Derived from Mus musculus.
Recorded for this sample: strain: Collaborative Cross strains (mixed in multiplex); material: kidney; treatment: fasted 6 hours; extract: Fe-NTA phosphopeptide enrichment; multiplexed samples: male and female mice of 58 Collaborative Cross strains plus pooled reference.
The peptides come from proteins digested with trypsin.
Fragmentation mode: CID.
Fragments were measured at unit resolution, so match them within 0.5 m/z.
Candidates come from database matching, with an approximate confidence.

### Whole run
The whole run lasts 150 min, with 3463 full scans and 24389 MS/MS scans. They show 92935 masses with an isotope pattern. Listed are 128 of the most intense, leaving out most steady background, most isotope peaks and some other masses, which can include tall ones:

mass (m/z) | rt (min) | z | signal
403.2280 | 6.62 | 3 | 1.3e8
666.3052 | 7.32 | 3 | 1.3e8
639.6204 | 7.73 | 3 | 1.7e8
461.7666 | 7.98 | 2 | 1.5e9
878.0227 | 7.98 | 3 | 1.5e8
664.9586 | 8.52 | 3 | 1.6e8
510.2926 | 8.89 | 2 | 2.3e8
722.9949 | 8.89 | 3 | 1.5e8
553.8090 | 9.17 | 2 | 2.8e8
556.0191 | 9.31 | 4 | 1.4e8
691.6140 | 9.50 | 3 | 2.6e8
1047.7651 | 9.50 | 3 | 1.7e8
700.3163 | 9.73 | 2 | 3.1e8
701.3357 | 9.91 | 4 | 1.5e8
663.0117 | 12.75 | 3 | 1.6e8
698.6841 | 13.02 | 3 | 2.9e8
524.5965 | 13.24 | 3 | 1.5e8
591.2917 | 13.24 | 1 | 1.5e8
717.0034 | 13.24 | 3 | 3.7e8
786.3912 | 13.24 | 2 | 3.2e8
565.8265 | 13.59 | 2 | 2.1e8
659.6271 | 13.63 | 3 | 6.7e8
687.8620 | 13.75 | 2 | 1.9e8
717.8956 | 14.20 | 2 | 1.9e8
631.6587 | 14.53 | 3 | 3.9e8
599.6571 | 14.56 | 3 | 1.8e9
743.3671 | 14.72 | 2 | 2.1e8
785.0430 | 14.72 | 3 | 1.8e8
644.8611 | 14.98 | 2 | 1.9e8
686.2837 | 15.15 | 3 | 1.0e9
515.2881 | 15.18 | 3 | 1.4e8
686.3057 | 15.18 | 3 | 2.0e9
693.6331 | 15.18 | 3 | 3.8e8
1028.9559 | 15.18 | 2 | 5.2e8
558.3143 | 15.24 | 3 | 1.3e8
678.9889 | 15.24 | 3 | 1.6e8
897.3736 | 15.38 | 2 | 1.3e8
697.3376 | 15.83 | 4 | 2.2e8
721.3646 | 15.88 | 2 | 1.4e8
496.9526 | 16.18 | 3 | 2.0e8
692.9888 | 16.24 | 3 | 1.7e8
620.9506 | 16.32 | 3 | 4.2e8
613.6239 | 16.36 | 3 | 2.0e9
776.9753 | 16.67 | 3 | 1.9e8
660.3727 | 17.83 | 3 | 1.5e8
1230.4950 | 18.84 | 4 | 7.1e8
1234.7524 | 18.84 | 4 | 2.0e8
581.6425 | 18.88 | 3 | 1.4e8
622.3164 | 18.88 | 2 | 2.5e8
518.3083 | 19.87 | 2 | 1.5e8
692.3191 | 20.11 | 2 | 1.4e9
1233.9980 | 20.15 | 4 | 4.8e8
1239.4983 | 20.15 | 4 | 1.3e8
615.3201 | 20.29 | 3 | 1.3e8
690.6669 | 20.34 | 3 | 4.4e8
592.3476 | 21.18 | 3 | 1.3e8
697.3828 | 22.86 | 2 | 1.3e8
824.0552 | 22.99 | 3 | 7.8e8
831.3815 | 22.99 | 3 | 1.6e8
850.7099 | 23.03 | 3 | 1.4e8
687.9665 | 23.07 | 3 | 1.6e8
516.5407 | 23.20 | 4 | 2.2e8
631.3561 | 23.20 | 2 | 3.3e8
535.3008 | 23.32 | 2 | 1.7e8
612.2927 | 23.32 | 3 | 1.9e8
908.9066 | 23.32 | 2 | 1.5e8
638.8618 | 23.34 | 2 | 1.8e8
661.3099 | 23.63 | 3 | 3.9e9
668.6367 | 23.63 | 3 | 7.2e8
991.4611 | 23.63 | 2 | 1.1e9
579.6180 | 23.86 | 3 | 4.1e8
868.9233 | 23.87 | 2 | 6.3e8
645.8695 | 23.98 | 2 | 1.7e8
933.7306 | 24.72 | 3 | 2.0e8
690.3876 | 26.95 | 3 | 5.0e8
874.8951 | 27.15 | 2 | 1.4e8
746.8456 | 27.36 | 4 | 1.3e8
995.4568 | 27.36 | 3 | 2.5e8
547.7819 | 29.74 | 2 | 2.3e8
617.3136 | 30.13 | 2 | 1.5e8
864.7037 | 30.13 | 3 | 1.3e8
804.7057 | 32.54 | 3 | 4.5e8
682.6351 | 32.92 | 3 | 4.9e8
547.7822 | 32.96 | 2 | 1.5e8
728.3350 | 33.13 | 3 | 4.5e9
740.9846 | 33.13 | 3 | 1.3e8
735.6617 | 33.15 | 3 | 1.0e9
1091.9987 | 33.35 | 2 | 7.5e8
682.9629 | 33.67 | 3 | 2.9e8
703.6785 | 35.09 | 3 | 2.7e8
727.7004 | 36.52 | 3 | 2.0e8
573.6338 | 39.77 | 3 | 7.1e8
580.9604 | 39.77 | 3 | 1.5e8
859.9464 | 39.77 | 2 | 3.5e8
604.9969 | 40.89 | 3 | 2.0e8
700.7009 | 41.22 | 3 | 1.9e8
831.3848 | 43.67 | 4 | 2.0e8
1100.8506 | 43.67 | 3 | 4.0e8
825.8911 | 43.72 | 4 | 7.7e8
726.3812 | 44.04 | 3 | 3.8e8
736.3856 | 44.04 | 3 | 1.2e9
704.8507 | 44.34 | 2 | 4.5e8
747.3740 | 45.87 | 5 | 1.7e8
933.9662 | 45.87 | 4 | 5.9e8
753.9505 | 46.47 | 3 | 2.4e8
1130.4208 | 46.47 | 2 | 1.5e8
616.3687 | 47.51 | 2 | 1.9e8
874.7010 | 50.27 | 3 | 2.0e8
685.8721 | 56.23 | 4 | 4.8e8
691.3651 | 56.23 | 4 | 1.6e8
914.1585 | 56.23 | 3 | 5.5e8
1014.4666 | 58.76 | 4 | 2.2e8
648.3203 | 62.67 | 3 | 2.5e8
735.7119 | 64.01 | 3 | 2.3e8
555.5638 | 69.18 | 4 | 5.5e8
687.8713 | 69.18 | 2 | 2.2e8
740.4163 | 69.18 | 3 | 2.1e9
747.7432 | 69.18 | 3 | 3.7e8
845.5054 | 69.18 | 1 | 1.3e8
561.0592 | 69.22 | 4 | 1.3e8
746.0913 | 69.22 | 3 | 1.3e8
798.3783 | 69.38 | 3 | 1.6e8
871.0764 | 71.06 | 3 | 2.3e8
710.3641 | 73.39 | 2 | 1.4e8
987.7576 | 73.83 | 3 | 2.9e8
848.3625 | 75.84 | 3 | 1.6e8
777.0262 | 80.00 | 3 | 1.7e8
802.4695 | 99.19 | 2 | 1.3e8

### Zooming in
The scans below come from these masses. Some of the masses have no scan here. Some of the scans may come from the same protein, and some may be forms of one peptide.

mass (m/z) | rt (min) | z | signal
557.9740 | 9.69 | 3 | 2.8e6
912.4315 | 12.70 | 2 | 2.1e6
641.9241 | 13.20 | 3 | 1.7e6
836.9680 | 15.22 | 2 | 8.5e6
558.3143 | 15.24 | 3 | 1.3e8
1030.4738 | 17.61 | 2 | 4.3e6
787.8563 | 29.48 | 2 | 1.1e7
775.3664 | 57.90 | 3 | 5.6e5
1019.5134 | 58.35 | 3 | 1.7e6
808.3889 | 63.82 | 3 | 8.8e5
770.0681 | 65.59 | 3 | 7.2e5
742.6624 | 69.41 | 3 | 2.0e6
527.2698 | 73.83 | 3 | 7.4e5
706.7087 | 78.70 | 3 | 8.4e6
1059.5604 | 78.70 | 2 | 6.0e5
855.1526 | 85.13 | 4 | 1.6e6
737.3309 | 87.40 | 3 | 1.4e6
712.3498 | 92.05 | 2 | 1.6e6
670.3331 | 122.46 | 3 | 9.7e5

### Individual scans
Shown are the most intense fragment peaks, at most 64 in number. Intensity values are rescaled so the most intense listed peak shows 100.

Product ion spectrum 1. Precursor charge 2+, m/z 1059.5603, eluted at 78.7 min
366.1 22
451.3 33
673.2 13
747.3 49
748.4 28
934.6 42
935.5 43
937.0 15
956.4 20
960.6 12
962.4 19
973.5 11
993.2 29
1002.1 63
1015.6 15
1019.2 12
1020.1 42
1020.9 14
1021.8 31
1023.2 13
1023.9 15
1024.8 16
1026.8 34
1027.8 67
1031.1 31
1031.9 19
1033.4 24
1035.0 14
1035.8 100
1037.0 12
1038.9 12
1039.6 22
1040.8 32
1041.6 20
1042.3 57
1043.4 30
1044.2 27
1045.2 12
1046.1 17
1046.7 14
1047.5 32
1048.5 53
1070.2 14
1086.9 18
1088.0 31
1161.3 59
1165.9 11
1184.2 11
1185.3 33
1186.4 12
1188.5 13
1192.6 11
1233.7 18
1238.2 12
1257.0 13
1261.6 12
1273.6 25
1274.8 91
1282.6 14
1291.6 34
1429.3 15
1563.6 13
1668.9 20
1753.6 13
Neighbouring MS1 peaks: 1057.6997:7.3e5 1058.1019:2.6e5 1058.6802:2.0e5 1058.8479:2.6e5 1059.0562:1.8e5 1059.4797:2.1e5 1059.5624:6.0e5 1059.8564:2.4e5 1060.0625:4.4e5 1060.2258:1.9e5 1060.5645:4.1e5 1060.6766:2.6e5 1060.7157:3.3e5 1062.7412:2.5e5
Leading candidate: [+304.2071]-QGTSS[+79.9663]PELPTWVK[+304.2071] (prob. 50%); or [+304.2071]-QGTS[+79.9663]SPELPTWVK[+304.2071] (prob. 30%); or [+304.2071]-QGT[+79.9663]SSPELPTWVK[+304.2071] (prob. 10%)
The site of the modification is ambiguous.
Source protein: Paralemmin-3 (Palm3, A2TJV2)
Annotation (first sequence):
366.1 22 ?
451.3 33 y1
673.2 13 ?
747.3 49 b5-H3PO4
748.4 28 b5-H3PO4 M+1
934.6 42 y5
935.5 43 ?
937.0 15 ?
956.4 20 ?
960.6 12 ?
962.4 19 ?
973.5 11 b7-H3PO4
993.2 29 ?
1002.1 63 ?
1015.6 15 ?
1019.2 12 ?
1020.1 42 ?
1020.9 14 ?
1021.8 31 ?
1023.2 13 ?
1023.9 15 ?
1024.8 16 ?
1026.8 34 ?
1027.8 67 ?
1031.1 31 ?
1031.9 19 ?
1033.4 24 ?
1035.0 14 ?
1035.8 100 ?
1037.0 12 ?
1038.9 12 ?
1039.6 22 ?
1040.8 32 ?
1041.6 20 ?
1042.3 57 ?
1043.4 30 ?
1044.2 27 ?
1045.2 12 ?
1046.1 17 ?
1046.7 14 ?
1047.5 32 y6
1048.5 53 ?
1070.2 14 ?
1086.9 18 ?
1088.0 31 ?
1161.3 59 ?
1165.9 11 ?
1184.2 11 ?
1185.3 33 ?
1186.4 12 ?
1188.5 13 ?
1192.6 11 ?
1233.7 18 ?
1238.2 12 ?
1257.0 13 ?
1261.6 12 ?
1273.6 25 y8
1274.8 91 ?
1282.6 14 ?
1291.6 34 ?
1429.3 15 ?
1563.6 13 ?
1668.9 20 ?
1753.6 13 ?

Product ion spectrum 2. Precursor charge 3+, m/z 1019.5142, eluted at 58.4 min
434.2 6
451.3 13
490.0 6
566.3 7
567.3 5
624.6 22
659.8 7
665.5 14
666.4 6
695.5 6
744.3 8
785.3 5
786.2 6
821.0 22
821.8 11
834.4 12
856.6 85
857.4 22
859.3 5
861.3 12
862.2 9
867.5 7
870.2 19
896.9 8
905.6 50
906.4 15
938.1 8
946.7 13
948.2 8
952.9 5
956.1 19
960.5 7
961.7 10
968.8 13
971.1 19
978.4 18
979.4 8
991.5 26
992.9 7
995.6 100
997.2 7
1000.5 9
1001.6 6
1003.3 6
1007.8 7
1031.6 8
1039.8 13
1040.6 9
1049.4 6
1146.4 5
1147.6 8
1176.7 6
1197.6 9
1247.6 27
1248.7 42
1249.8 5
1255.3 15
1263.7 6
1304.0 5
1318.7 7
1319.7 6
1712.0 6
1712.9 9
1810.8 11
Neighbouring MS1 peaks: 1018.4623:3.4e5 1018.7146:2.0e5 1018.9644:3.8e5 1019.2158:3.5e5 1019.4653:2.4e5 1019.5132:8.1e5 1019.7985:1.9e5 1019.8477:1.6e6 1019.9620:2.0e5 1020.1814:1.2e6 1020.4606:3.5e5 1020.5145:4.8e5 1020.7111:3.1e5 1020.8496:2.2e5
Leading candidate: [+304.2071]-EGPRPLSQS[+79.9663]AMEAAPTAPTDVDK[+304.2071] (prob. 55%); or [+304.2071]-EGPRPLS[+79.9663]QSAMEAAPTAPTDVDK[+304.2071] (prob. 40%)
The site of the modification is ambiguous.
Source protein: Paralemmin-3 (Palm3, A2TJV2)
Annotation (first sequence):
434.2 6 ?
451.3 13 y1
490.0 6 y6 2+
566.3 7 y2
567.3 5 ?
624.6 22 y9 2+
659.8 7 ?
665.5 14 y3
666.4 6 y3 M+1
695.5 6 y11 2+
744.3 8 b4
785.3 5 b12-H3PO4 2+
786.2 6 ?
821.0 22 b13-H3PO4 2+
821.8 11 ?
834.4 12 b12 2+
856.6 85 b14-H3PO4 2+
857.4 22 ?
859.3 5 ?
861.3 12 ?
862.2 9 ?
867.5 7 ?
870.2 19 b13 2+
896.9 8 ?
905.6 50 b14 2+
906.4 15 ?
938.1 8 ?
946.7 13 ?
948.2 8 ?
952.9 5 ?
956.1 19 ?
960.5 7 y6-H2O
961.7 10 ?
968.8 13 ?
971.1 19 ?
978.4 18 y6
979.4 8 y6 M+1
991.5 26 b17-H3PO4 2+
992.9 7 ?
995.6 100 b16-H2O 2+
997.2 7 ?
1000.5 9 ?
1001.6 6 ?
1003.3 6 y17-H3PO4 2+
1007.8 7 ?
1031.6 8 ?
1039.8 13 b18-H3PO4 2+ or b17 2+
1040.6 9 ?
1049.4 6 y7
1146.4 5 ?
1147.6 8 b20-H3PO4 2+
1176.7 6 ?
1197.6 9 ?
1247.6 27 y9
1248.7 42 ?
1249.8 5 ?
1255.3 15 ?
1263.7 6 ?
1304.0 5 ?
1318.7 7 y10
1319.7 6 ?
1712.0 6 b14-H3PO4
1712.9 9 ?
1810.8 11 ?

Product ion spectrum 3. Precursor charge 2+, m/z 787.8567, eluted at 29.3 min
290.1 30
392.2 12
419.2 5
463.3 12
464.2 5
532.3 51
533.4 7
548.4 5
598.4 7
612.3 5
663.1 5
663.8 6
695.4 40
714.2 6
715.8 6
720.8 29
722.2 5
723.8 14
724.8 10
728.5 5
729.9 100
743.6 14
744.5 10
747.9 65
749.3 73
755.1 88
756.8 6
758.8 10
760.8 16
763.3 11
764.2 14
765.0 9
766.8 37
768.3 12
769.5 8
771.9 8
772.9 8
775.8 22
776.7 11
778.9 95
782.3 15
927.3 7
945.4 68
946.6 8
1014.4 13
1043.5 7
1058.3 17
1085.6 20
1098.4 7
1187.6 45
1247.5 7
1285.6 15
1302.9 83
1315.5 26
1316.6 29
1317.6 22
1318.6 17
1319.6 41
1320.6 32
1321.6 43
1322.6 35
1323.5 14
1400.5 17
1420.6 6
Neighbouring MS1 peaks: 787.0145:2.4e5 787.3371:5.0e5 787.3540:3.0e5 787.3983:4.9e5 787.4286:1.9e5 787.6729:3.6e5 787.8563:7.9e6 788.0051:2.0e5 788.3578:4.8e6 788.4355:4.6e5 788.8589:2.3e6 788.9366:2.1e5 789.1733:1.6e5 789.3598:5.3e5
Leading candidate: [+304.2071]-SASYS[+79.9663]YLEDR (prob. 60%); or [+304.2071]-SAS[+79.9663]YSYLEDR (prob. 35%)
The site of the modification is ambiguous.
Source protein: Protein phosphatase 1 regulatory subunit 12A (Ppp1r12a, Q9DBR7)
Annotation (first sequence):
290.1 30 y2
392.2 12 b1
419.2 5 y3
463.3 12 b2
464.2 5 ?
532.3 51 y4
533.4 7 y4 M+1
548.4 5 ?
598.4 7 ?
612.3 5 ?
663.1 5 ?
663.8 6 ?
695.4 40 y5
714.2 6 ?
715.8 6 ?
720.8 29 ?
722.2 5 ?
723.8 14 ?
724.8 10 ?
728.5 5 ?
729.9 100 ?
743.6 14 ?
744.5 10 ?
747.9 65 ?
749.3 73 ?
755.1 88 ?
756.8 6 ?
758.8 10 ?
760.8 16 ?
763.3 11 ?
764.2 14 y6-H3PO4
765.0 9 ?
766.8 37 ?
768.3 12 ?
769.5 8 ?
771.9 8 ?
772.9 8 ?
775.8 22 ?
776.7 11 ?
778.9 95 precursor-H2O 2+
782.3 15 b5-H3PO4
927.3 7 y7-H3PO4
945.4 68 b6-H3PO4
946.6 8 b6-H3PO4 M+1
1014.4 13 y8-H3PO4
1043.5 7 b6
1058.3 17 b7-H3PO4
1085.6 20 y9-H3PO4
1098.4 7 ?
1187.6 45 b8-H3PO4
1247.5 7 ?
1285.6 15 b8
1302.9 83 ?
1315.5 26 ?
1316.6 29 ?
1317.6 22 ?
1318.6 17 ?
1319.6 41 ?
1320.6 32 ?
1321.6 43 ?
1322.6 35 ?
1323.5 14 ?
1400.5 17 b9
1420.6 6 ?

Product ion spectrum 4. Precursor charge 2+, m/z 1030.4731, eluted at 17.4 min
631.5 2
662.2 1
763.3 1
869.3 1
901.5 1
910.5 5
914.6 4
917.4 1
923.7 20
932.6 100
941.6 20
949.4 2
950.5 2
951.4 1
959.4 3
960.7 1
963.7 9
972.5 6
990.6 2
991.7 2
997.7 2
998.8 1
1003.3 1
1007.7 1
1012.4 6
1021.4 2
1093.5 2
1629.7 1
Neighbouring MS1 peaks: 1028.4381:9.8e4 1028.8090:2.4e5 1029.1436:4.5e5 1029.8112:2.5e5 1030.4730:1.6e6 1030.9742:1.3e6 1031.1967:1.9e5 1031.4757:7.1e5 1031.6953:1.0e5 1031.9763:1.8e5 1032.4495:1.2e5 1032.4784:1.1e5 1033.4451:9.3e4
Leading candidate: [+304.2071]-S[+79.9663]RTAS[+79.9663]GSSVTSLEGTR (prob. 50%); or [+304.2071]-SRT[+79.9663]AS[+79.9663]GSSVTSLEGTR (prob. 25%); or [+304.2071]-S[+79.9663]RT[+79.9663]ASGSSVTSLEGTR (prob. 5%)
The site of the modification is ambiguous.
Source protein: Protein NDRG1 (Ndrg1, Q62433)
Annotation (first sequence):
631.5 2 b3-H3PO4
662.2 1 ?
763.3 1 ?
869.3 1 b5-H3PO4
901.5 1 ?
910.5 5 ?
914.6 4 ?
917.4 1 ?
923.7 20 ?
932.6 100 y9-NH3
941.6 20 ?
949.4 2 ?
950.5 2 b5-NH3
951.4 1 b5-NH3 M+1
959.4 3 ?
960.7 1 ?
963.7 9 ?
972.5 6 ?
990.6 2 ?
991.7 2 ?
997.7 2 ?
998.8 1 ?
1003.3 1 ?
1007.7 1 ?
1012.4 6 ?
1021.4 2 ?
1093.5 2 ?
1629.7 1 b13-H3PO4

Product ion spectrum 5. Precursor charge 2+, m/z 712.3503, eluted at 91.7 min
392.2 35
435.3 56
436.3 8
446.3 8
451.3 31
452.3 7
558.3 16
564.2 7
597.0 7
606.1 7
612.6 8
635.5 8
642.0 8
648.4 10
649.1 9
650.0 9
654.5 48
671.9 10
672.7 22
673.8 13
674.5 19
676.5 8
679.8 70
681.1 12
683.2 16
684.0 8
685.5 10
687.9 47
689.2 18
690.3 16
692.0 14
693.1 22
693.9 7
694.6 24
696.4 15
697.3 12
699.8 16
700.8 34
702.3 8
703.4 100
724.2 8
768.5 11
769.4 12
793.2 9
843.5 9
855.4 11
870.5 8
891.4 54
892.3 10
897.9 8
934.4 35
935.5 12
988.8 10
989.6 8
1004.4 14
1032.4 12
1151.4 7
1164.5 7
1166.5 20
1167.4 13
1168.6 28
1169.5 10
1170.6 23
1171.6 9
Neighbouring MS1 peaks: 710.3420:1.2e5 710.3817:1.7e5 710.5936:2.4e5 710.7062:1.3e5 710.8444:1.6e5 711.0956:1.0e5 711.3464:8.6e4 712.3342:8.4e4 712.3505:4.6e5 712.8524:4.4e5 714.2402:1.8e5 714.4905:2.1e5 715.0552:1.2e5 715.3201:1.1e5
Leading candidate: [+304.2071]-SPS[+79.9663]FADLFR (prob. 90%); or [+304.2071]-S[+79.9663]PSFADLFR (prob. 10%)
The site of the modification is ambiguous.
Source protein: Solute carrier family 22 member 1 (Slc22a1, O08966)
Annotation (first sequence):
392.2 35 b1
435.3 56 y3
436.3 8 y3 M+1
446.3 8 ?
451.3 31 ?
452.3 7 ?
558.3 16 b3-H3PO4
564.2 7 ?
597.0 7 ?
606.1 7 ?
612.6 8 ?
635.5 8 ?
642.0 8 ?
648.4 10 ?
649.1 9 ?
650.0 9 ?
654.5 48 ?
671.9 10 ?
672.7 22 ?
673.8 13 ?
674.5 19 ?
676.5 8 ?
679.8 70 ?
681.1 12 ?
683.2 16 ?
684.0 8 ?
685.5 10 ?
687.9 47 ?
689.2 18 ?
690.3 16 ?
692.0 14 ?
693.1 22 ?
693.9 7 ?
694.6 24 ?
696.4 15 ?
697.3 12 ?
699.8 16 ?
700.8 34 ?
702.3 8 ?
703.4 100 precursor-H2O 2+
724.2 8 ?
768.5 11 y6
769.4 12 ?
793.2 9 ?
843.5 9 ?
855.4 11 ?
870.5 8 ?
891.4 54 b6-H3PO4
892.3 10 b6-H3PO4 M+1
897.9 8 ?
934.4 35 y8-H3PO4
935.5 12 ?
988.8 10 ?
989.6 8 ?
1004.4 14 b7-H3PO4
1032.4 12 y8
1151.4 7 b8-H3PO4
1164.5 7 ?
1166.5 20 ?
1167.4 13 ?
1168.6 28 ?
1169.5 10 ?
1170.6 23 ?
1171.6 9 ?

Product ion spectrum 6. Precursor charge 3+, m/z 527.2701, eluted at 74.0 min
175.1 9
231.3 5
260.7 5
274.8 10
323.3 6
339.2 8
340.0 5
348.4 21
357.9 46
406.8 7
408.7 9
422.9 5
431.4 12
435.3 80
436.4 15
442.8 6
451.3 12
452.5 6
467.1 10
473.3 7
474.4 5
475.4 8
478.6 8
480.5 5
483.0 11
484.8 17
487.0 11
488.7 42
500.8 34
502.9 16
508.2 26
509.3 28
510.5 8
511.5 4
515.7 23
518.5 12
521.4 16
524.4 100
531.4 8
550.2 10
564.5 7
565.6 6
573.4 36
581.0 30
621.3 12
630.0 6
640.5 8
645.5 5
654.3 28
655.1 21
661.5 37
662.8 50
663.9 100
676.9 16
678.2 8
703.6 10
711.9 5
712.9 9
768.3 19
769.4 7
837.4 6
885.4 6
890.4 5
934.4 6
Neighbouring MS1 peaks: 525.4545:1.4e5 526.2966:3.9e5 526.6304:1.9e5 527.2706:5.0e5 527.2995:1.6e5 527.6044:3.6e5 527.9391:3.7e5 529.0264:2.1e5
Leading candidate: [+304.2071]-RSPS[+79.9663]FADLFR (prob. 98%)
Source protein: Solute carrier family 22 member 1 (Slc22a1, O08966)
Annotation:
175.1 9 y1
231.3 5 b1 2+
260.7 5 ?
274.8 10 b2 2+
323.3 6 b3 2+
339.2 8 ?
340.0 5 ?
348.4 21 ?
357.9 46 b4-H3PO4 2+
406.8 7 b4 2+
408.7 9 ?
422.9 5 ?
431.4 12 b5-H3PO4 2+
435.3 80 y3
436.4 15 y3 M+1
442.8 6 ?
451.3 12 ?
452.5 6 ?
467.1 10 ?
473.3 7 ?
474.4 5 ?
475.4 8 ?
478.6 8 ?
480.5 5 b5 2+
483.0 11 ?
484.8 17 ?
487.0 11 ?
488.7 42 ?
500.8 34 ?
502.9 16 ?
508.2 26 ?
509.3 28 ?
510.5 8 ?
511.5 4 ?
515.7 23 b6 2+
518.5 12 ?
521.4 16 precursor-H2O 3+
524.4 100 b7-H3PO4 2+
531.4 8 ?
550.2 10 y4
564.5 7 ?
565.6 6 ?
573.4 36 b7 2+
581.0 30 b8-H3PO4 2+
621.3 12 y5
630.0 6 b8 2+
640.5 8 ?
645.5 5 b3
654.3 28 b9-H3PO4 2+
655.1 21 ?
661.5 37 ?
662.8 50 ?
663.9 100 ?
676.9 16 ?
678.2 8 ?
703.6 10 b9 2+
711.9 5 ?
712.9 9 ?
768.3 19 y6
769.4 7 y6 M+1
837.4 6 y7-H3PO4
885.4 6 ?
890.4 5 ?
934.4 6 y8-H3PO4

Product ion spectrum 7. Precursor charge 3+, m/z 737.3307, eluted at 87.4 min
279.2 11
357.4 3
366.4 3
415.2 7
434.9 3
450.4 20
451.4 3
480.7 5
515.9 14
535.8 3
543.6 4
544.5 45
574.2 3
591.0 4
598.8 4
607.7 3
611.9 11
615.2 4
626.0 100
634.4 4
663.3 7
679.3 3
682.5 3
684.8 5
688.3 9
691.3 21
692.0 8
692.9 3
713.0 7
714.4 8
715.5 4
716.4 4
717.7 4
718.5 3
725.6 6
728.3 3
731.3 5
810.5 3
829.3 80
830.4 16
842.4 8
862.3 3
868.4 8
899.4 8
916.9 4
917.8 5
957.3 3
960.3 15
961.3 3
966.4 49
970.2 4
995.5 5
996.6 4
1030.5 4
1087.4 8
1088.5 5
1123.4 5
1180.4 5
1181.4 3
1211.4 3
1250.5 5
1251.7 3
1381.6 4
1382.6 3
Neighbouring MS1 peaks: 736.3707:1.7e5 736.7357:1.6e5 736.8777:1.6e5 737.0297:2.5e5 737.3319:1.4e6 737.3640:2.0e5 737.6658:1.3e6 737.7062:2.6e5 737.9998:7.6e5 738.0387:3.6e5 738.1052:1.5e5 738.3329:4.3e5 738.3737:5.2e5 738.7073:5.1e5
Leading candidate: [+304.2071]-YFVQGMGYMPSAS[+79.9663]MTR (prob. 70%); or [+304.2071]-YFVQGMGYMPSASMT[+79.9663]R (prob. 20%); or [+304.2071]-YFVQGMGYMPS[+79.9663]ASMTR (prob. 5%)
The site of the modification is ambiguous.
Source protein: Protein NDRG1 (Ndrg1, Q62433)
Annotation (first sequence):
279.2 11 ?
357.4 3 ?
366.4 3 ?
415.2 7 y7 2+
434.9 3 ?
450.4 20 b5 2+
451.4 3 ?
480.7 5 y8 2+
515.9 14 b6 2+
535.8 3 ?
543.6 4 ?
544.5 45 b7 2+
574.2 3 y4
591.0 4 ?
598.8 4 ?
607.7 3 ?
611.9 11 ?
615.2 4 b2
626.0 100 b8 2+
634.4 4 ?
663.3 7 ?
679.3 3 ?
682.5 3 ?
684.8 5 y12 2+
688.3 9 ?
691.3 21 b9 2+
692.0 8 ?
692.9 3 ?
713.0 7 ?
714.4 8 b3
715.5 4 b3 M+1
716.4 4 ?
717.7 4 ?
718.5 3 ?
725.6 6 ?
728.3 3 ?
731.3 5 ?
810.5 3 ?
829.3 80 y7
830.4 16 y7 M+1
842.4 8 b4
862.3 3 y8-H3PO4
868.4 8 ?
899.4 8 b5
916.9 4 ?
917.8 5 ?
957.3 3 ?
960.3 15 y8
961.3 3 y8 M+1
966.4 49 ?
970.2 4 ?
995.5 5 ?
996.6 4 ?
1030.5 4 b6
1087.4 8 b7
1088.5 5 b7 M+1
1123.4 5 y9
1180.4 5 y10
1181.4 3 y10 M+1
1211.4 3 ?
1250.5 5 b8
1251.7 3 b8 M+1
1381.6 4 b9
1382.6 3 b9 M+1

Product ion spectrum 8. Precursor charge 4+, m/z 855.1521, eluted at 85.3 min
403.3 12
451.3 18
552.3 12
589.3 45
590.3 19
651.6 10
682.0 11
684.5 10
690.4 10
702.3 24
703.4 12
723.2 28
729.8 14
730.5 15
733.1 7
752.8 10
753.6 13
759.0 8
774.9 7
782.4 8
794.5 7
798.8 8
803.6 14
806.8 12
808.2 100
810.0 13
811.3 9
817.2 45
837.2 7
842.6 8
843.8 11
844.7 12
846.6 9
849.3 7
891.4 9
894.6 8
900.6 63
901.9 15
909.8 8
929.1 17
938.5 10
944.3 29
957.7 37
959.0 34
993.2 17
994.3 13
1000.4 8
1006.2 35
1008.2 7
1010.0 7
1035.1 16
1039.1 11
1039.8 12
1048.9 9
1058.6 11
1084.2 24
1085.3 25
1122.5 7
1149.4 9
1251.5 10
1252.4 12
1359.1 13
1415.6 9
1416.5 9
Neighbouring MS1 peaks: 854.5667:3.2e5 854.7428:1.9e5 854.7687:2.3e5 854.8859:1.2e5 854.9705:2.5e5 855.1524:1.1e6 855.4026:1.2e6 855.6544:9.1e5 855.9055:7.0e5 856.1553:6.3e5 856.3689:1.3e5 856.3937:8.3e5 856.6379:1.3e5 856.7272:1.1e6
Leading candidate: [+304.2071]-EEGASRDS[+79.9663]LEGVGQGGPGVEEGSFIWVER (prob. 65%); or [+304.2071]-EEGAS[+79.9663]RDSLEGVGQGGPGVEEGSFIWVER (prob. 35%)
The site of the modification is ambiguous.
Source protein: Paralemmin-3 (Palm3, A2TJV2)
Annotation (first sequence):
403.3 12 y3
451.3 18 ?
552.3 12 ?
589.3 45 y4
590.3 19 y4 M+1
651.6 10 ?
682.0 11 ?
684.5 10 ?
690.4 10 ?
702.3 24 y5
703.4 12 y5 M+1
723.2 28 ?
729.8 14 b10 2+
730.5 15 ?
733.1 7 ?
752.8 10 y13 2+
753.6 13 ?
759.0 8 b12-H3PO4 2+
774.9 7 ?
782.4 8 ?
794.5 7 ?
798.8 8 ?
803.6 14 ?
806.8 12 ?
808.2 100 b12 2+
810.0 13 y15 2+
811.3 9 ?
817.2 45 ?
837.2 7 ?
842.6 8 ?
843.8 11 ?
844.7 12 ?
846.6 9 ?
849.3 7 y6
891.4 9 b14-H2O 2+
894.6 8 ?
900.6 63 b14 2+
901.9 15 ?
909.8 8 y25 3+
929.1 17 b15 2+
938.5 10 ?
944.3 29 ?
957.7 37 b16 2+
959.0 34 ?
993.2 17 y8
994.3 13 y8 M+1
1000.4 8 ?
1006.2 35 b17 2+
1008.2 7 ?
1010.0 7 ?
1035.1 16 b19-H3PO4 2+
1039.1 11 ?
1039.8 12 ?
1048.9 9 ?
1058.6 11 ?
1084.2 24 b19 2+
1085.3 25 ?
1122.5 7 y9
1149.4 9 ?
1251.5 10 y10
1252.4 12 ?
1359.1 13 ?
1415.6 9 b25 2+
1416.5 9 ?

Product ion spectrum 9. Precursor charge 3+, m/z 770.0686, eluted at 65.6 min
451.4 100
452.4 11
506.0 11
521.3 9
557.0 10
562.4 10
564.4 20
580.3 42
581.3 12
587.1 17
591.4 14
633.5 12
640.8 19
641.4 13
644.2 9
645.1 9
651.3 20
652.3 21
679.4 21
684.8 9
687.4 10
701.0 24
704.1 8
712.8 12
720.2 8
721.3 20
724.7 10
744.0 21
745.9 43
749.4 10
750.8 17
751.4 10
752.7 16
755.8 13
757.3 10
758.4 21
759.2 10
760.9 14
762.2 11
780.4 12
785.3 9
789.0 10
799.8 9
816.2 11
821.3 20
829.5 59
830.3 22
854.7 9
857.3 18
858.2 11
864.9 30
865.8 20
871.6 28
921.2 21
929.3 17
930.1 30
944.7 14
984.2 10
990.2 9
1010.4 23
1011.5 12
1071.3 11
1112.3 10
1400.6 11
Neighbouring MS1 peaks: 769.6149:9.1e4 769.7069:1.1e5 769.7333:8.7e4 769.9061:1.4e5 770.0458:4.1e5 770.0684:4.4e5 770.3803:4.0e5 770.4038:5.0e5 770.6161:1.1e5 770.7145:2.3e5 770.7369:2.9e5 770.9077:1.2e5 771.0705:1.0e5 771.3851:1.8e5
Leading candidate: [+304.2071]-ST[+79.9663]QGVTLTDLQEAEK[+304.2071] (prob. 50%); or [+304.2071]-S[+79.9663]TQGVTLTDLQEAEK[+304.2071] (prob. 35%); or [+304.2071]-STQGVT[+79.9663]LTDLQEAEK[+304.2071] (prob. 10%)
The site of the modification is ambiguous.
Source protein: Protein phosphatase 1 regulatory subunit 12A (Ppp1r12a, Q9DBR7) (or a close relative)
Annotation (first sequence):
451.4 100 y1
452.4 11 y1 M+1
506.0 11 ?
521.3 9 ?
557.0 10 ?
562.4 10 ?
564.4 20 ?
580.3 42 y2
581.3 12 y2 M+1
587.1 17 ?
591.4 14 ?
633.5 12 ?
640.8 19 ?
641.4 13 ?
644.2 9 b9 2+
645.1 9 ?
651.3 20 y3
652.3 21 ?
679.4 21 ?
684.8 9 ?
687.4 10 ?
701.0 24 b10 2+
704.1 8 ?
712.8 12 ?
720.2 8 ?
721.3 20 ?
724.7 10 ?
744.0 21 ?
745.9 43 ?
749.4 10 ?
750.8 17 ?
751.4 10 ?
752.7 16 ?
755.8 13 ?
757.3 10 ?
758.4 21 b4
759.2 10 b4 M+1
760.9 14 ?
762.2 11 ?
780.4 12 y4
785.3 9 ?
789.0 10 ?
799.8 9 ?
816.2 11 b13-H3PO4 2+
821.3 20 ?
829.5 59 b12 2+
830.3 22 ?
854.7 9 ?
857.3 18 b5
858.2 11 b5 M+1
864.9 30 b13 2+
865.8 20 ?
871.6 28 ?
921.2 21 ?
929.3 17 b14 2+
930.1 30 ?
944.7 14 ?
984.2 10 ?
990.2 9 ?
1010.4 23 ?
1011.5 12 ?
1071.3 11 b7
1112.3 10 ?
1400.6 11 b10

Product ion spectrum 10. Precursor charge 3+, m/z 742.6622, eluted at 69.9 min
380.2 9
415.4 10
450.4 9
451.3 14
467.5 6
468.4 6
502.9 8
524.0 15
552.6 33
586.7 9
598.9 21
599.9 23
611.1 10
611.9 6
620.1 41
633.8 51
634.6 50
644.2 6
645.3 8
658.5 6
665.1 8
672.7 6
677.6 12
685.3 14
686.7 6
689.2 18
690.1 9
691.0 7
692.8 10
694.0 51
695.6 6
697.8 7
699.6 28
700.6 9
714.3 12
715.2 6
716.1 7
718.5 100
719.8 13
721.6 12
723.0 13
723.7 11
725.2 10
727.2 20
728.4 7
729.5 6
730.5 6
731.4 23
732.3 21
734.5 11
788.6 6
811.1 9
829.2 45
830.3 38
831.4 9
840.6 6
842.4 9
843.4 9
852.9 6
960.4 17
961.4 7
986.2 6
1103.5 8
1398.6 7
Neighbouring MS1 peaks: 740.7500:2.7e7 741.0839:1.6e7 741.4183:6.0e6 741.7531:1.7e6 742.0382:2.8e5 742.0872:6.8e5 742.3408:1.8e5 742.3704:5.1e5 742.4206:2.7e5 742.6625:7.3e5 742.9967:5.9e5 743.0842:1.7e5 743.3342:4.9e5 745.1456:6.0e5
Leading candidate: [+304.2071]-YFVQGM[+15.9949]GYMPSAS[+79.9663]MTR (prob. 65%); or [+304.2071]-YFVQGM[+15.9949]GYMPSASMT[+79.9663]R (prob. 25%); or [+304.2071]-YFVQGM[+15.9949]GYMPS[+79.9663]ASMTR (prob. 10%)
The site of the modification is ambiguous.
Source protein: Protein NDRG1 (Ndrg1, Q62433)
Annotation (first sequence):
380.2 9 ?
415.4 10 y7 2+
450.4 9 b5 2+
451.3 14 ?
467.5 6 ?
468.4 6 ?
502.9 8 ?
524.0 15 ?
552.6 33 ?
586.7 9 ?
598.9 21 ?
599.9 23 ?
611.1 10 ?
611.9 6 ?
620.1 41 ?
633.8 51 b8 2+
634.6 50 ?
644.2 6 ?
645.3 8 y5
658.5 6 ?
665.1 8 ?
672.7 6 ?
677.6 12 ?
685.3 14 ?
686.7 6 ?
689.2 18 ?
690.1 9 ?
691.0 7 ?
692.8 10 y12 2+
694.0 51 ?
695.6 6 ?
697.8 7 ?
699.6 28 b9 2+
700.6 9 ?
714.3 12 b3
715.2 6 ?
716.1 7 ?
718.5 100 ?
719.8 13 ?
721.6 12 ?
723.0 13 ?
723.7 11 ?
725.2 10 ?
727.2 20 ?
728.4 7 ?
729.5 6 ?
730.5 6 ?
731.4 23 y7-H3PO4
732.3 21 ?
734.5 11 ?
788.6 6 ?
811.1 9 ?
829.2 45 y7
830.3 38 ?
831.4 9 ?
840.6 6 ?
842.4 9 b4
843.4 9 ?
852.9 6 ?
960.4 17 y8
961.4 7 y8 M+1
986.2 6 ?
1103.5 8 b7
1398.6 7 ?

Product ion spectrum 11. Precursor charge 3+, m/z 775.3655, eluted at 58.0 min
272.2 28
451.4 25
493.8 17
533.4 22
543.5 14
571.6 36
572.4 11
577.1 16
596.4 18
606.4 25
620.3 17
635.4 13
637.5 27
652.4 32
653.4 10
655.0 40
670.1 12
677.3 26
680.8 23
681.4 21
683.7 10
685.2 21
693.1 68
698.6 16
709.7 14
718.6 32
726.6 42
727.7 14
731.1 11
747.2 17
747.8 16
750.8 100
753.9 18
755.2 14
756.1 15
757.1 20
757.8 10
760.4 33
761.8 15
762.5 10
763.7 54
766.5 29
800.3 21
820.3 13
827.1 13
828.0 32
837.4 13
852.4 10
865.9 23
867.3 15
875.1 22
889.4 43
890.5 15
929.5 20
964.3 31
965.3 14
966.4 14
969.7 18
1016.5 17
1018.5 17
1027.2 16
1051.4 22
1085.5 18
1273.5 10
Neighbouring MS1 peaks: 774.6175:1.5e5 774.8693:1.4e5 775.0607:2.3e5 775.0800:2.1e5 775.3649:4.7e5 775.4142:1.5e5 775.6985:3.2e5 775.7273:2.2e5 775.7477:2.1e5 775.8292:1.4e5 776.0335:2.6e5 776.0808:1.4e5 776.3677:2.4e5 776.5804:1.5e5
Leading candidate: [+304.2071]-TSLPDAPVGMSPES[+79.9663]PSDPR (prob. 80%); or [+304.2071]-TSLPDAPVGMSPESPS[+79.9663]DPR (prob. 15%)
The site of the modification is ambiguous.
Source protein: Paralemmin-3 (Palm3, A2TJV2)
Annotation (first sequence):
272.2 28 y2
451.4 25 ?
493.8 17 ?
533.4 22 ?
543.5 14 ?
571.6 36 b9 2+ or y11-H3PO4 2+
572.4 11 ?
577.1 16 ?
596.4 18 ?
606.4 25 b3
620.3 17 y11 2+
635.4 13 ?
637.5 27 b10 2+
652.4 32 ?
653.4 10 ?
655.0 40 ?
670.1 12 ?
677.3 26 ?
680.8 23 b11 2+
681.4 21 ?
683.7 10 ?
685.2 21 ?
693.1 68 ?
698.6 16 ?
709.7 14 ?
718.6 32 y13 2+
726.6 42 ?
727.7 14 ?
731.1 11 ?
747.2 17 ?
747.8 16 ?
750.8 100 ?
753.9 18 y14 2+
755.2 14 ?
756.1 15 ?
757.1 20 ?
757.8 10 ?
760.4 33 ?
761.8 15 ?
762.5 10 y15-H3PO4 2+
763.7 54 ?
766.5 29 ?
800.3 21 ?
820.3 13 ?
827.1 13 ?
828.0 32 ?
837.4 13 ?
852.4 10 ?
865.9 23 ?
867.3 15 y7
875.1 22 ?
889.4 43 b6
890.5 15 b6 M+1
929.5 20 ?
964.3 31 y8
965.3 14 y8 M+1
966.4 14 ?
969.7 18 b16 2+
1016.5 17 ?
1018.5 17 ?
1027.2 16 b17 2+
1051.4 22 y9
1085.5 18 b8
1273.5 10 ?

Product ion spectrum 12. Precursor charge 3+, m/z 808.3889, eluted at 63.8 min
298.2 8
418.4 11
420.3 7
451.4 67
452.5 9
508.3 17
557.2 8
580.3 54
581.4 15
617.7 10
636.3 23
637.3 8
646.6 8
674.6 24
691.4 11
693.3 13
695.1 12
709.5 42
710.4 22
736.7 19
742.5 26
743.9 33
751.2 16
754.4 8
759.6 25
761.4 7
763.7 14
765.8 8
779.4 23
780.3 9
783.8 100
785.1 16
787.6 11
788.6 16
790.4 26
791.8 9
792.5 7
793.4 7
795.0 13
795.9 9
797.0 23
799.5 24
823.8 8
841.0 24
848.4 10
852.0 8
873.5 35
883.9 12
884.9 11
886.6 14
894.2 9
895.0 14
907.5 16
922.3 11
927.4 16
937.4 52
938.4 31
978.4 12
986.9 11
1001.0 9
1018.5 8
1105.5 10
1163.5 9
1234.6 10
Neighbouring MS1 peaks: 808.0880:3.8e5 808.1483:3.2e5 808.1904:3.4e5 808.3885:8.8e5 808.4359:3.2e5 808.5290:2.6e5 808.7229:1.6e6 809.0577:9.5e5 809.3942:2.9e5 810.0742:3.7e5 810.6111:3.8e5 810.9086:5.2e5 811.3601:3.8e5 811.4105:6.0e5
Leading candidate: [+304.2071]-DSEGPFPAEIAT[+79.9663]DEEK[+304.2071] (prob. 99%)
Source protein: Paralemmin-3 (Palm3, A2TJV2)
Annotation:
298.2 8 ?
418.4 11 ?
420.3 7 b1
451.4 67 y1
452.5 9 y1 M+1
508.3 17 ?
557.2 8 ?
580.3 54 y2
581.4 15 y2 M+1
617.7 10 ?
636.3 23 b3
637.3 8 b3 M+1
646.6 8 y9-H3PO4 2+
674.6 24 b10 2+
691.4 11 y3-H2O
693.3 13 b4
695.1 12 y10-H3PO4 2+ or y9 2+
709.5 42 y3
710.4 22 y3 M+1
736.7 19 ?
742.5 26 ?
743.9 33 y10 2+
751.2 16 ?
754.4 8 ?
759.6 25 ?
761.4 7 ?
763.7 14 ?
765.8 8 ?
779.4 23 ?
780.3 9 ?
783.8 100 ?
785.1 16 ?
787.6 11 ?
788.6 16 ?
790.4 26 b5
791.8 9 ?
792.5 7 ?
793.4 7 ?
795.0 13 ?
795.9 9 ?
797.0 23 ?
799.5 24 ?
823.8 8 ?
841.0 24 ?
848.4 10 ?
852.0 8 ?
873.5 35 b14-H3PO4 2+
883.9 12 ?
884.9 11 ?
886.6 14 ?
894.2 9 ?
895.0 14 ?
907.5 16 y5-H3PO4
922.3 11 ?
927.4 16 ?
937.4 52 b6
938.4 31 b6 M+1
978.4 12 ?
986.9 11 b15 2+
1001.0 9 ?
1018.5 8 ?
1105.5 10 b8
1163.5 9 ?
1234.6 10 b9

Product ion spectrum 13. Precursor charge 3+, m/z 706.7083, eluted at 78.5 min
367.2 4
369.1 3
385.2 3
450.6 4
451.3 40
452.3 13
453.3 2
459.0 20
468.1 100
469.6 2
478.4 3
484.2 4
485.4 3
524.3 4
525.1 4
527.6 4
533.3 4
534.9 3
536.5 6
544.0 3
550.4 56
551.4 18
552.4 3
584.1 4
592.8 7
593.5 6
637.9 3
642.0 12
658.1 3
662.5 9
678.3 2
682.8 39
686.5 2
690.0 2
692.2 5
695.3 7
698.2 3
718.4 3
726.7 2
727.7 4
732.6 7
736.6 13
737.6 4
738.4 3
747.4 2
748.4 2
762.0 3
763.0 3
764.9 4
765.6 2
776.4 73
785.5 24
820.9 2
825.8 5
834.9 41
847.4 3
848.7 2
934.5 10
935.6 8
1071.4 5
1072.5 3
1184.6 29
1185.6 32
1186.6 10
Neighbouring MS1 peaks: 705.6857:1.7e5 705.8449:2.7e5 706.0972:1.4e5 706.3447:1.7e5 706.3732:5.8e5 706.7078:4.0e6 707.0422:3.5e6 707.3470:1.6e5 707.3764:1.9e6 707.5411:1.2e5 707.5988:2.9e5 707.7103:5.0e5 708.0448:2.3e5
Leading candidate: [+304.2071]-QGTSS[+79.9663]PELPTWVK[+304.2071] (prob. 95%)
Source protein: Paralemmin-3 (Palm3, A2TJV2)
Annotation:
367.2 4 ?
369.1 3 ?
385.2 3 ?
450.6 4 ?
451.3 40 y1
452.3 13 y1 M+1
453.3 2 ?
459.0 20 ?
468.1 100 y5 2+
469.6 2 ?
478.4 3 ?
484.2 4 ?
485.4 3 ?
524.3 4 y6 2+
525.1 4 ?
527.6 4 ?
533.3 4 ?
534.9 3 ?
536.5 6 ?
544.0 3 ?
550.4 56 y2
551.4 18 y2 M+1
552.4 3 ?
584.1 4 ?
592.8 7 ?
593.5 6 ?
637.9 3 ?
642.0 12 ?
658.1 3 ?
662.5 9 ?
678.3 2 b4
682.8 39 b10-H2O 2+
686.5 2 ?
690.0 2 ?
692.2 5 ?
695.3 7 ?
698.2 3 ?
718.4 3 y3-H2O
726.7 2 ?
727.7 4 ?
732.6 7 ?
736.6 13 y3
737.6 4 y3 M+1
738.4 3 ?
747.4 2 b5-H3PO4
748.4 2 ?
762.0 3 ?
763.0 3 ?
764.9 4 ?
765.6 2 ?
776.4 73 ?
785.5 24 b12-H3PO4 2+
820.9 2 ?
825.8 5 ?
834.9 41 ?
847.4 3 ?
848.7 2 ?
934.5 10 y5
935.6 8 ?
1071.4 5 b7
1072.5 3 b7 M+1
1184.6 29 b8
1185.6 32 ?
1186.6 10 ?

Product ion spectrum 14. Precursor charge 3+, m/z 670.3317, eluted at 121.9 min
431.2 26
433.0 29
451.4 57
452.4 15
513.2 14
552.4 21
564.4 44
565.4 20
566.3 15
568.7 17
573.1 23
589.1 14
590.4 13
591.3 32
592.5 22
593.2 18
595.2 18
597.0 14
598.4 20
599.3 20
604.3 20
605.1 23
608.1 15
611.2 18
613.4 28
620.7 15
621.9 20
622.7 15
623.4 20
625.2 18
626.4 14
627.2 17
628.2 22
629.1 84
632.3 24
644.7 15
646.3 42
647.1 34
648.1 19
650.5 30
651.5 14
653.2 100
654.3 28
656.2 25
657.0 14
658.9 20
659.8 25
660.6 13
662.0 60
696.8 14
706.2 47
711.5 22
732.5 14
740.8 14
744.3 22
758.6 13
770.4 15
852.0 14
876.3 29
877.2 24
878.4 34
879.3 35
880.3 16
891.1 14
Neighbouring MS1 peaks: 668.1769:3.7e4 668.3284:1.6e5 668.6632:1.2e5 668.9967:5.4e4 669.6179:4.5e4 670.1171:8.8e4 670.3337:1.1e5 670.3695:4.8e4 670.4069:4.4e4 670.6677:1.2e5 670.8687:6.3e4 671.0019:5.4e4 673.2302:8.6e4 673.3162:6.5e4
Leading candidate: not identified

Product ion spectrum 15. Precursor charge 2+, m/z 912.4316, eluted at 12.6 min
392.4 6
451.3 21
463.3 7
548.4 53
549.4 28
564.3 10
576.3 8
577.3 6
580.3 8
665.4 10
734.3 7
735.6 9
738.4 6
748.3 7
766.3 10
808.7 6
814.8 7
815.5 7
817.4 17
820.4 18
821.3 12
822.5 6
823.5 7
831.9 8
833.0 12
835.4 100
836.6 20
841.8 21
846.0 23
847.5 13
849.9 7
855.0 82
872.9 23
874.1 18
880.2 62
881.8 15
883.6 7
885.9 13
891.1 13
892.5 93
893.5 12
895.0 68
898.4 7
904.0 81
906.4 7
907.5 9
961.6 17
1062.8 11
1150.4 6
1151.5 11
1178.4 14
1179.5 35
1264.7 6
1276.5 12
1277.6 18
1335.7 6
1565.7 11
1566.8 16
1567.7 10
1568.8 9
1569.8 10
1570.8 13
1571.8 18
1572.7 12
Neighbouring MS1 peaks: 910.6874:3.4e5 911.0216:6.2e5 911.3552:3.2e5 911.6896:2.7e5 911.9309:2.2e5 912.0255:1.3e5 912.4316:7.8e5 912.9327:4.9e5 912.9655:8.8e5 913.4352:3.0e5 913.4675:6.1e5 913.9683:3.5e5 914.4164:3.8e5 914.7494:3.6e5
Leading candidate: [+304.2071]-SS[+79.9663]DEDATGEPK[+304.2071] (prob. 75%); or [+304.2071]-S[+79.9663]SDEDATGEPK[+304.2071] (prob. 25%)
The site of the modification is ambiguous.
Source protein: DNA-directed RNA polymerase III subunit RPC3 (Polr3c, Q9D483)
Annotation (first sequence):
392.4 6 b1
451.3 21 y1
463.3 7 ?
548.4 53 y2
549.4 28 ?
564.3 10 ?
576.3 8 b3-H3PO4
577.3 6 ?
580.3 8 ?
665.4 10 ?
734.3 7 y4
735.6 9 ?
738.4 6 ?
748.3 7 ?
766.3 10 ?
808.7 6 ?
814.8 7 ?
815.5 7 ?
817.4 17 y5-H2O
820.4 18 b5-H3PO4
821.3 12 b5-H3PO4 M+1
822.5 6 ?
823.5 7 ?
831.9 8 ?
833.0 12 ?
835.4 100 y5
836.6 20 y5 M+1
841.8 21 ?
846.0 23 ?
847.5 13 ?
849.9 7 ?
855.0 82 ?
872.9 23 ?
874.1 18 ?
880.2 62 ?
881.8 15 ?
883.6 7 ?
885.9 13 ?
891.1 13 ?
892.5 93 ?
893.5 12 ?
895.0 68 ?
898.4 7 ?
904.0 81 ?
906.4 7 y6
907.5 9 ?
961.6 17 ?
1062.8 11 ?
1150.4 6 y8
1151.5 11 ?
1178.4 14 b9-H3PO4
1179.5 35 ?
1264.7 6 ?
1276.5 12 b9
1277.6 18 ?
1335.7 6 ?
1565.7 11 ?
1566.8 16 ?
1567.7 10 ?
1568.8 9 ?
1569.8 10 ?
1570.8 13 ?
1571.8 18 ?
1572.7 12 ?

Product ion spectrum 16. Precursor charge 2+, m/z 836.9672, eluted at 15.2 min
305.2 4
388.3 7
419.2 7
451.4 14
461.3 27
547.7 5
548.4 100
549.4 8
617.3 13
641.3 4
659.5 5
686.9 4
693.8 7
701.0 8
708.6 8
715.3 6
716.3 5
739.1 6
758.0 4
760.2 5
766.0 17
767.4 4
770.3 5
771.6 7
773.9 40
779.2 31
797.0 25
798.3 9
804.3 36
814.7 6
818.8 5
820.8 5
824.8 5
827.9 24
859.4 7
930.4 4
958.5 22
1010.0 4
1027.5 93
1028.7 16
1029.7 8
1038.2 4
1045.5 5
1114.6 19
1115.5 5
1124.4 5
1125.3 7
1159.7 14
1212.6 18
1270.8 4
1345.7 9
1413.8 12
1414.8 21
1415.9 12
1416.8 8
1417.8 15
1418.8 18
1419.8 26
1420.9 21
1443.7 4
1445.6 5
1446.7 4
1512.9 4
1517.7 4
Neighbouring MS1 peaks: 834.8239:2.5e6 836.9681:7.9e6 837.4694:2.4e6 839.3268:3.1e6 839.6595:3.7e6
Leading candidate: [+304.2071]-RPTEAVS[+79.9663]PK[+304.2071] (prob. 99%)
Source protein: Serine and arginine-rich splicing factor 11 (Srsf11, E9Q6E5)
Annotation:
305.2 4 ?
388.3 7 ?
419.2 7 ?
451.4 14 y1
461.3 27 b1
547.7 5 ?
548.4 100 y2
549.4 8 y2 M+1
617.3 13 y3-H3PO4
641.3 4 b3-H2O
659.5 5 b3
686.9 4 ?
693.8 7 ?
701.0 8 ?
708.6 8 ?
715.3 6 y3
716.3 5 ?
739.1 6 ?
758.0 4 ?
760.2 5 ?
766.0 17 ?
767.4 4 ?
770.3 5 ?
771.6 7 ?
773.9 40 ?
779.2 31 ?
797.0 25 ?
798.3 9 ?
804.3 36 ?
814.7 6 ?
818.8 5 ?
820.8 5 ?
824.8 5 ?
827.9 24 precursor-H2O 2+
859.4 7 b5
930.4 4 ?
958.5 22 b6
1010.0 4 ?
1027.5 93 b7-H3PO4
1028.7 16 b7-H3PO4 M+1
1029.7 8 ?
1038.2 4 ?
1045.5 5 ?
1114.6 19 y8-H3PO4
1115.5 5 y8-H3PO4 M+1
1124.4 5 ?
1125.3 7 ?
1159.7 14 ?
1212.6 18 y8
1270.8 4 ?
1345.7 9 ?
1413.8 12 ?
1414.8 21 ?
1415.9 12 ?
1416.8 8 ?
1417.8 15 ?
1418.8 18 ?
1419.8 26 ?
1420.9 21 ?
1443.7 4 ?
1445.6 5 ?
1446.7 4 ?
1512.9 4 ?
1517.7 4 ?

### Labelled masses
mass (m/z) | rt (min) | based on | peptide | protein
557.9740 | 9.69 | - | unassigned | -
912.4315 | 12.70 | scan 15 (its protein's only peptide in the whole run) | [+304.2071]-SS[+79.9663]DEDATGEPK[+304.2071] (site uncertain) | Polr3c (rests on one peptide)
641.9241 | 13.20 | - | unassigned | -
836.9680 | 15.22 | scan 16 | [+304.2071]-RPTEAVS[+79.9663]PK[+304.2071] | Srsf11
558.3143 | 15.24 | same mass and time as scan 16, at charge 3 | [+304.2071]-RPTEAVS[+79.9663]PK[+304.2071] | Srsf11
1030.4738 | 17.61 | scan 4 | [+304.2071]-S[+79.9663]RTAS[+79.9663]GSSVTSLEGTR (site uncertain) | Ndrg1
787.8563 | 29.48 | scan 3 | [+304.2071]-SASYS[+79.9663]YLEDR (site uncertain) | Ppp1r12a
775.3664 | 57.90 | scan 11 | [+304.2071]-TSLPDAPVGMSPES[+79.9663]PSDPR (site uncertain) | Palm3
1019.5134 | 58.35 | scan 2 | [+304.2071]-EGPRPLSQS[+79.9663]AMEAAPTAPTDVDK[+304.2071] (site uncertain) | Palm3
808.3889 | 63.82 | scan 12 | [+304.2071]-DSEGPFPAEIAT[+79.9663]DEEK[+304.2071] | Palm3
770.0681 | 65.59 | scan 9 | [+304.2071]-ST[+79.9663]QGVTLTDLQEAEK[+304.2071] (site uncertain) | Ppp1r12a (or a close relative)
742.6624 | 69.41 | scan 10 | [+304.2071]-YFVQGM[+15.9949]GYMPSAS[+79.9663]MTR (site uncertain) | Ndrg1
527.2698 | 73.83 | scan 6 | [+304.2071]-RSPS[+79.9663]FADLFR | Slc22a1
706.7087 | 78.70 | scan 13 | [+304.2071]-QGTSS[+79.9663]PELPTWVK[+304.2071] | Palm3
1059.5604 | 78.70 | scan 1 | [+304.2071]-QGTSS[+79.9663]PELPTWVK[+304.2071] (site uncertain) | Palm3
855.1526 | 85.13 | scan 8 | [+304.2071]-EEGASRDS[+79.9663]LEGVGQGGPGVEEGSFIWVER (site uncertain) | Palm3
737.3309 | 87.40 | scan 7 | [+304.2071]-YFVQGMGYMPSAS[+79.9663]MTR (site uncertain) | Ndrg1
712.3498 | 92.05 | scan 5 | [+304.2071]-SPS[+79.9663]FADLFR (site uncertain) | Slc22a1
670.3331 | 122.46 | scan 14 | unassigned | -

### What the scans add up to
- Scans 1, 2, 8, 11, 12 and 13: 5 peptides of Paralemmin-3 (Palm3, A2TJV2). These scans cover residues 133-155, 157-175, 266-278, 328-356 and 450-465 of its 734 residues.
- Scans 3 and 9: 2 peptides of Protein phosphatase 1 regulatory subunit 12A (Ppp1r12a, Q9DBR7). These scans cover residues 693-707 and 907-916 of its 1029 residues. 1 of the peptides could also come from a close relative.
- Scans 4, 7 and 10: 2 peptides of Protein NDRG1 (Ndrg1, Q62433). These scans cover residues 307-322 and 326-341 of its 394 residues.
- Scans 5 and 6: 2 peptides of Solute carrier family 22 member 1 (Slc22a1, O08966). These scans cover residues 331-340 of its 556 residues.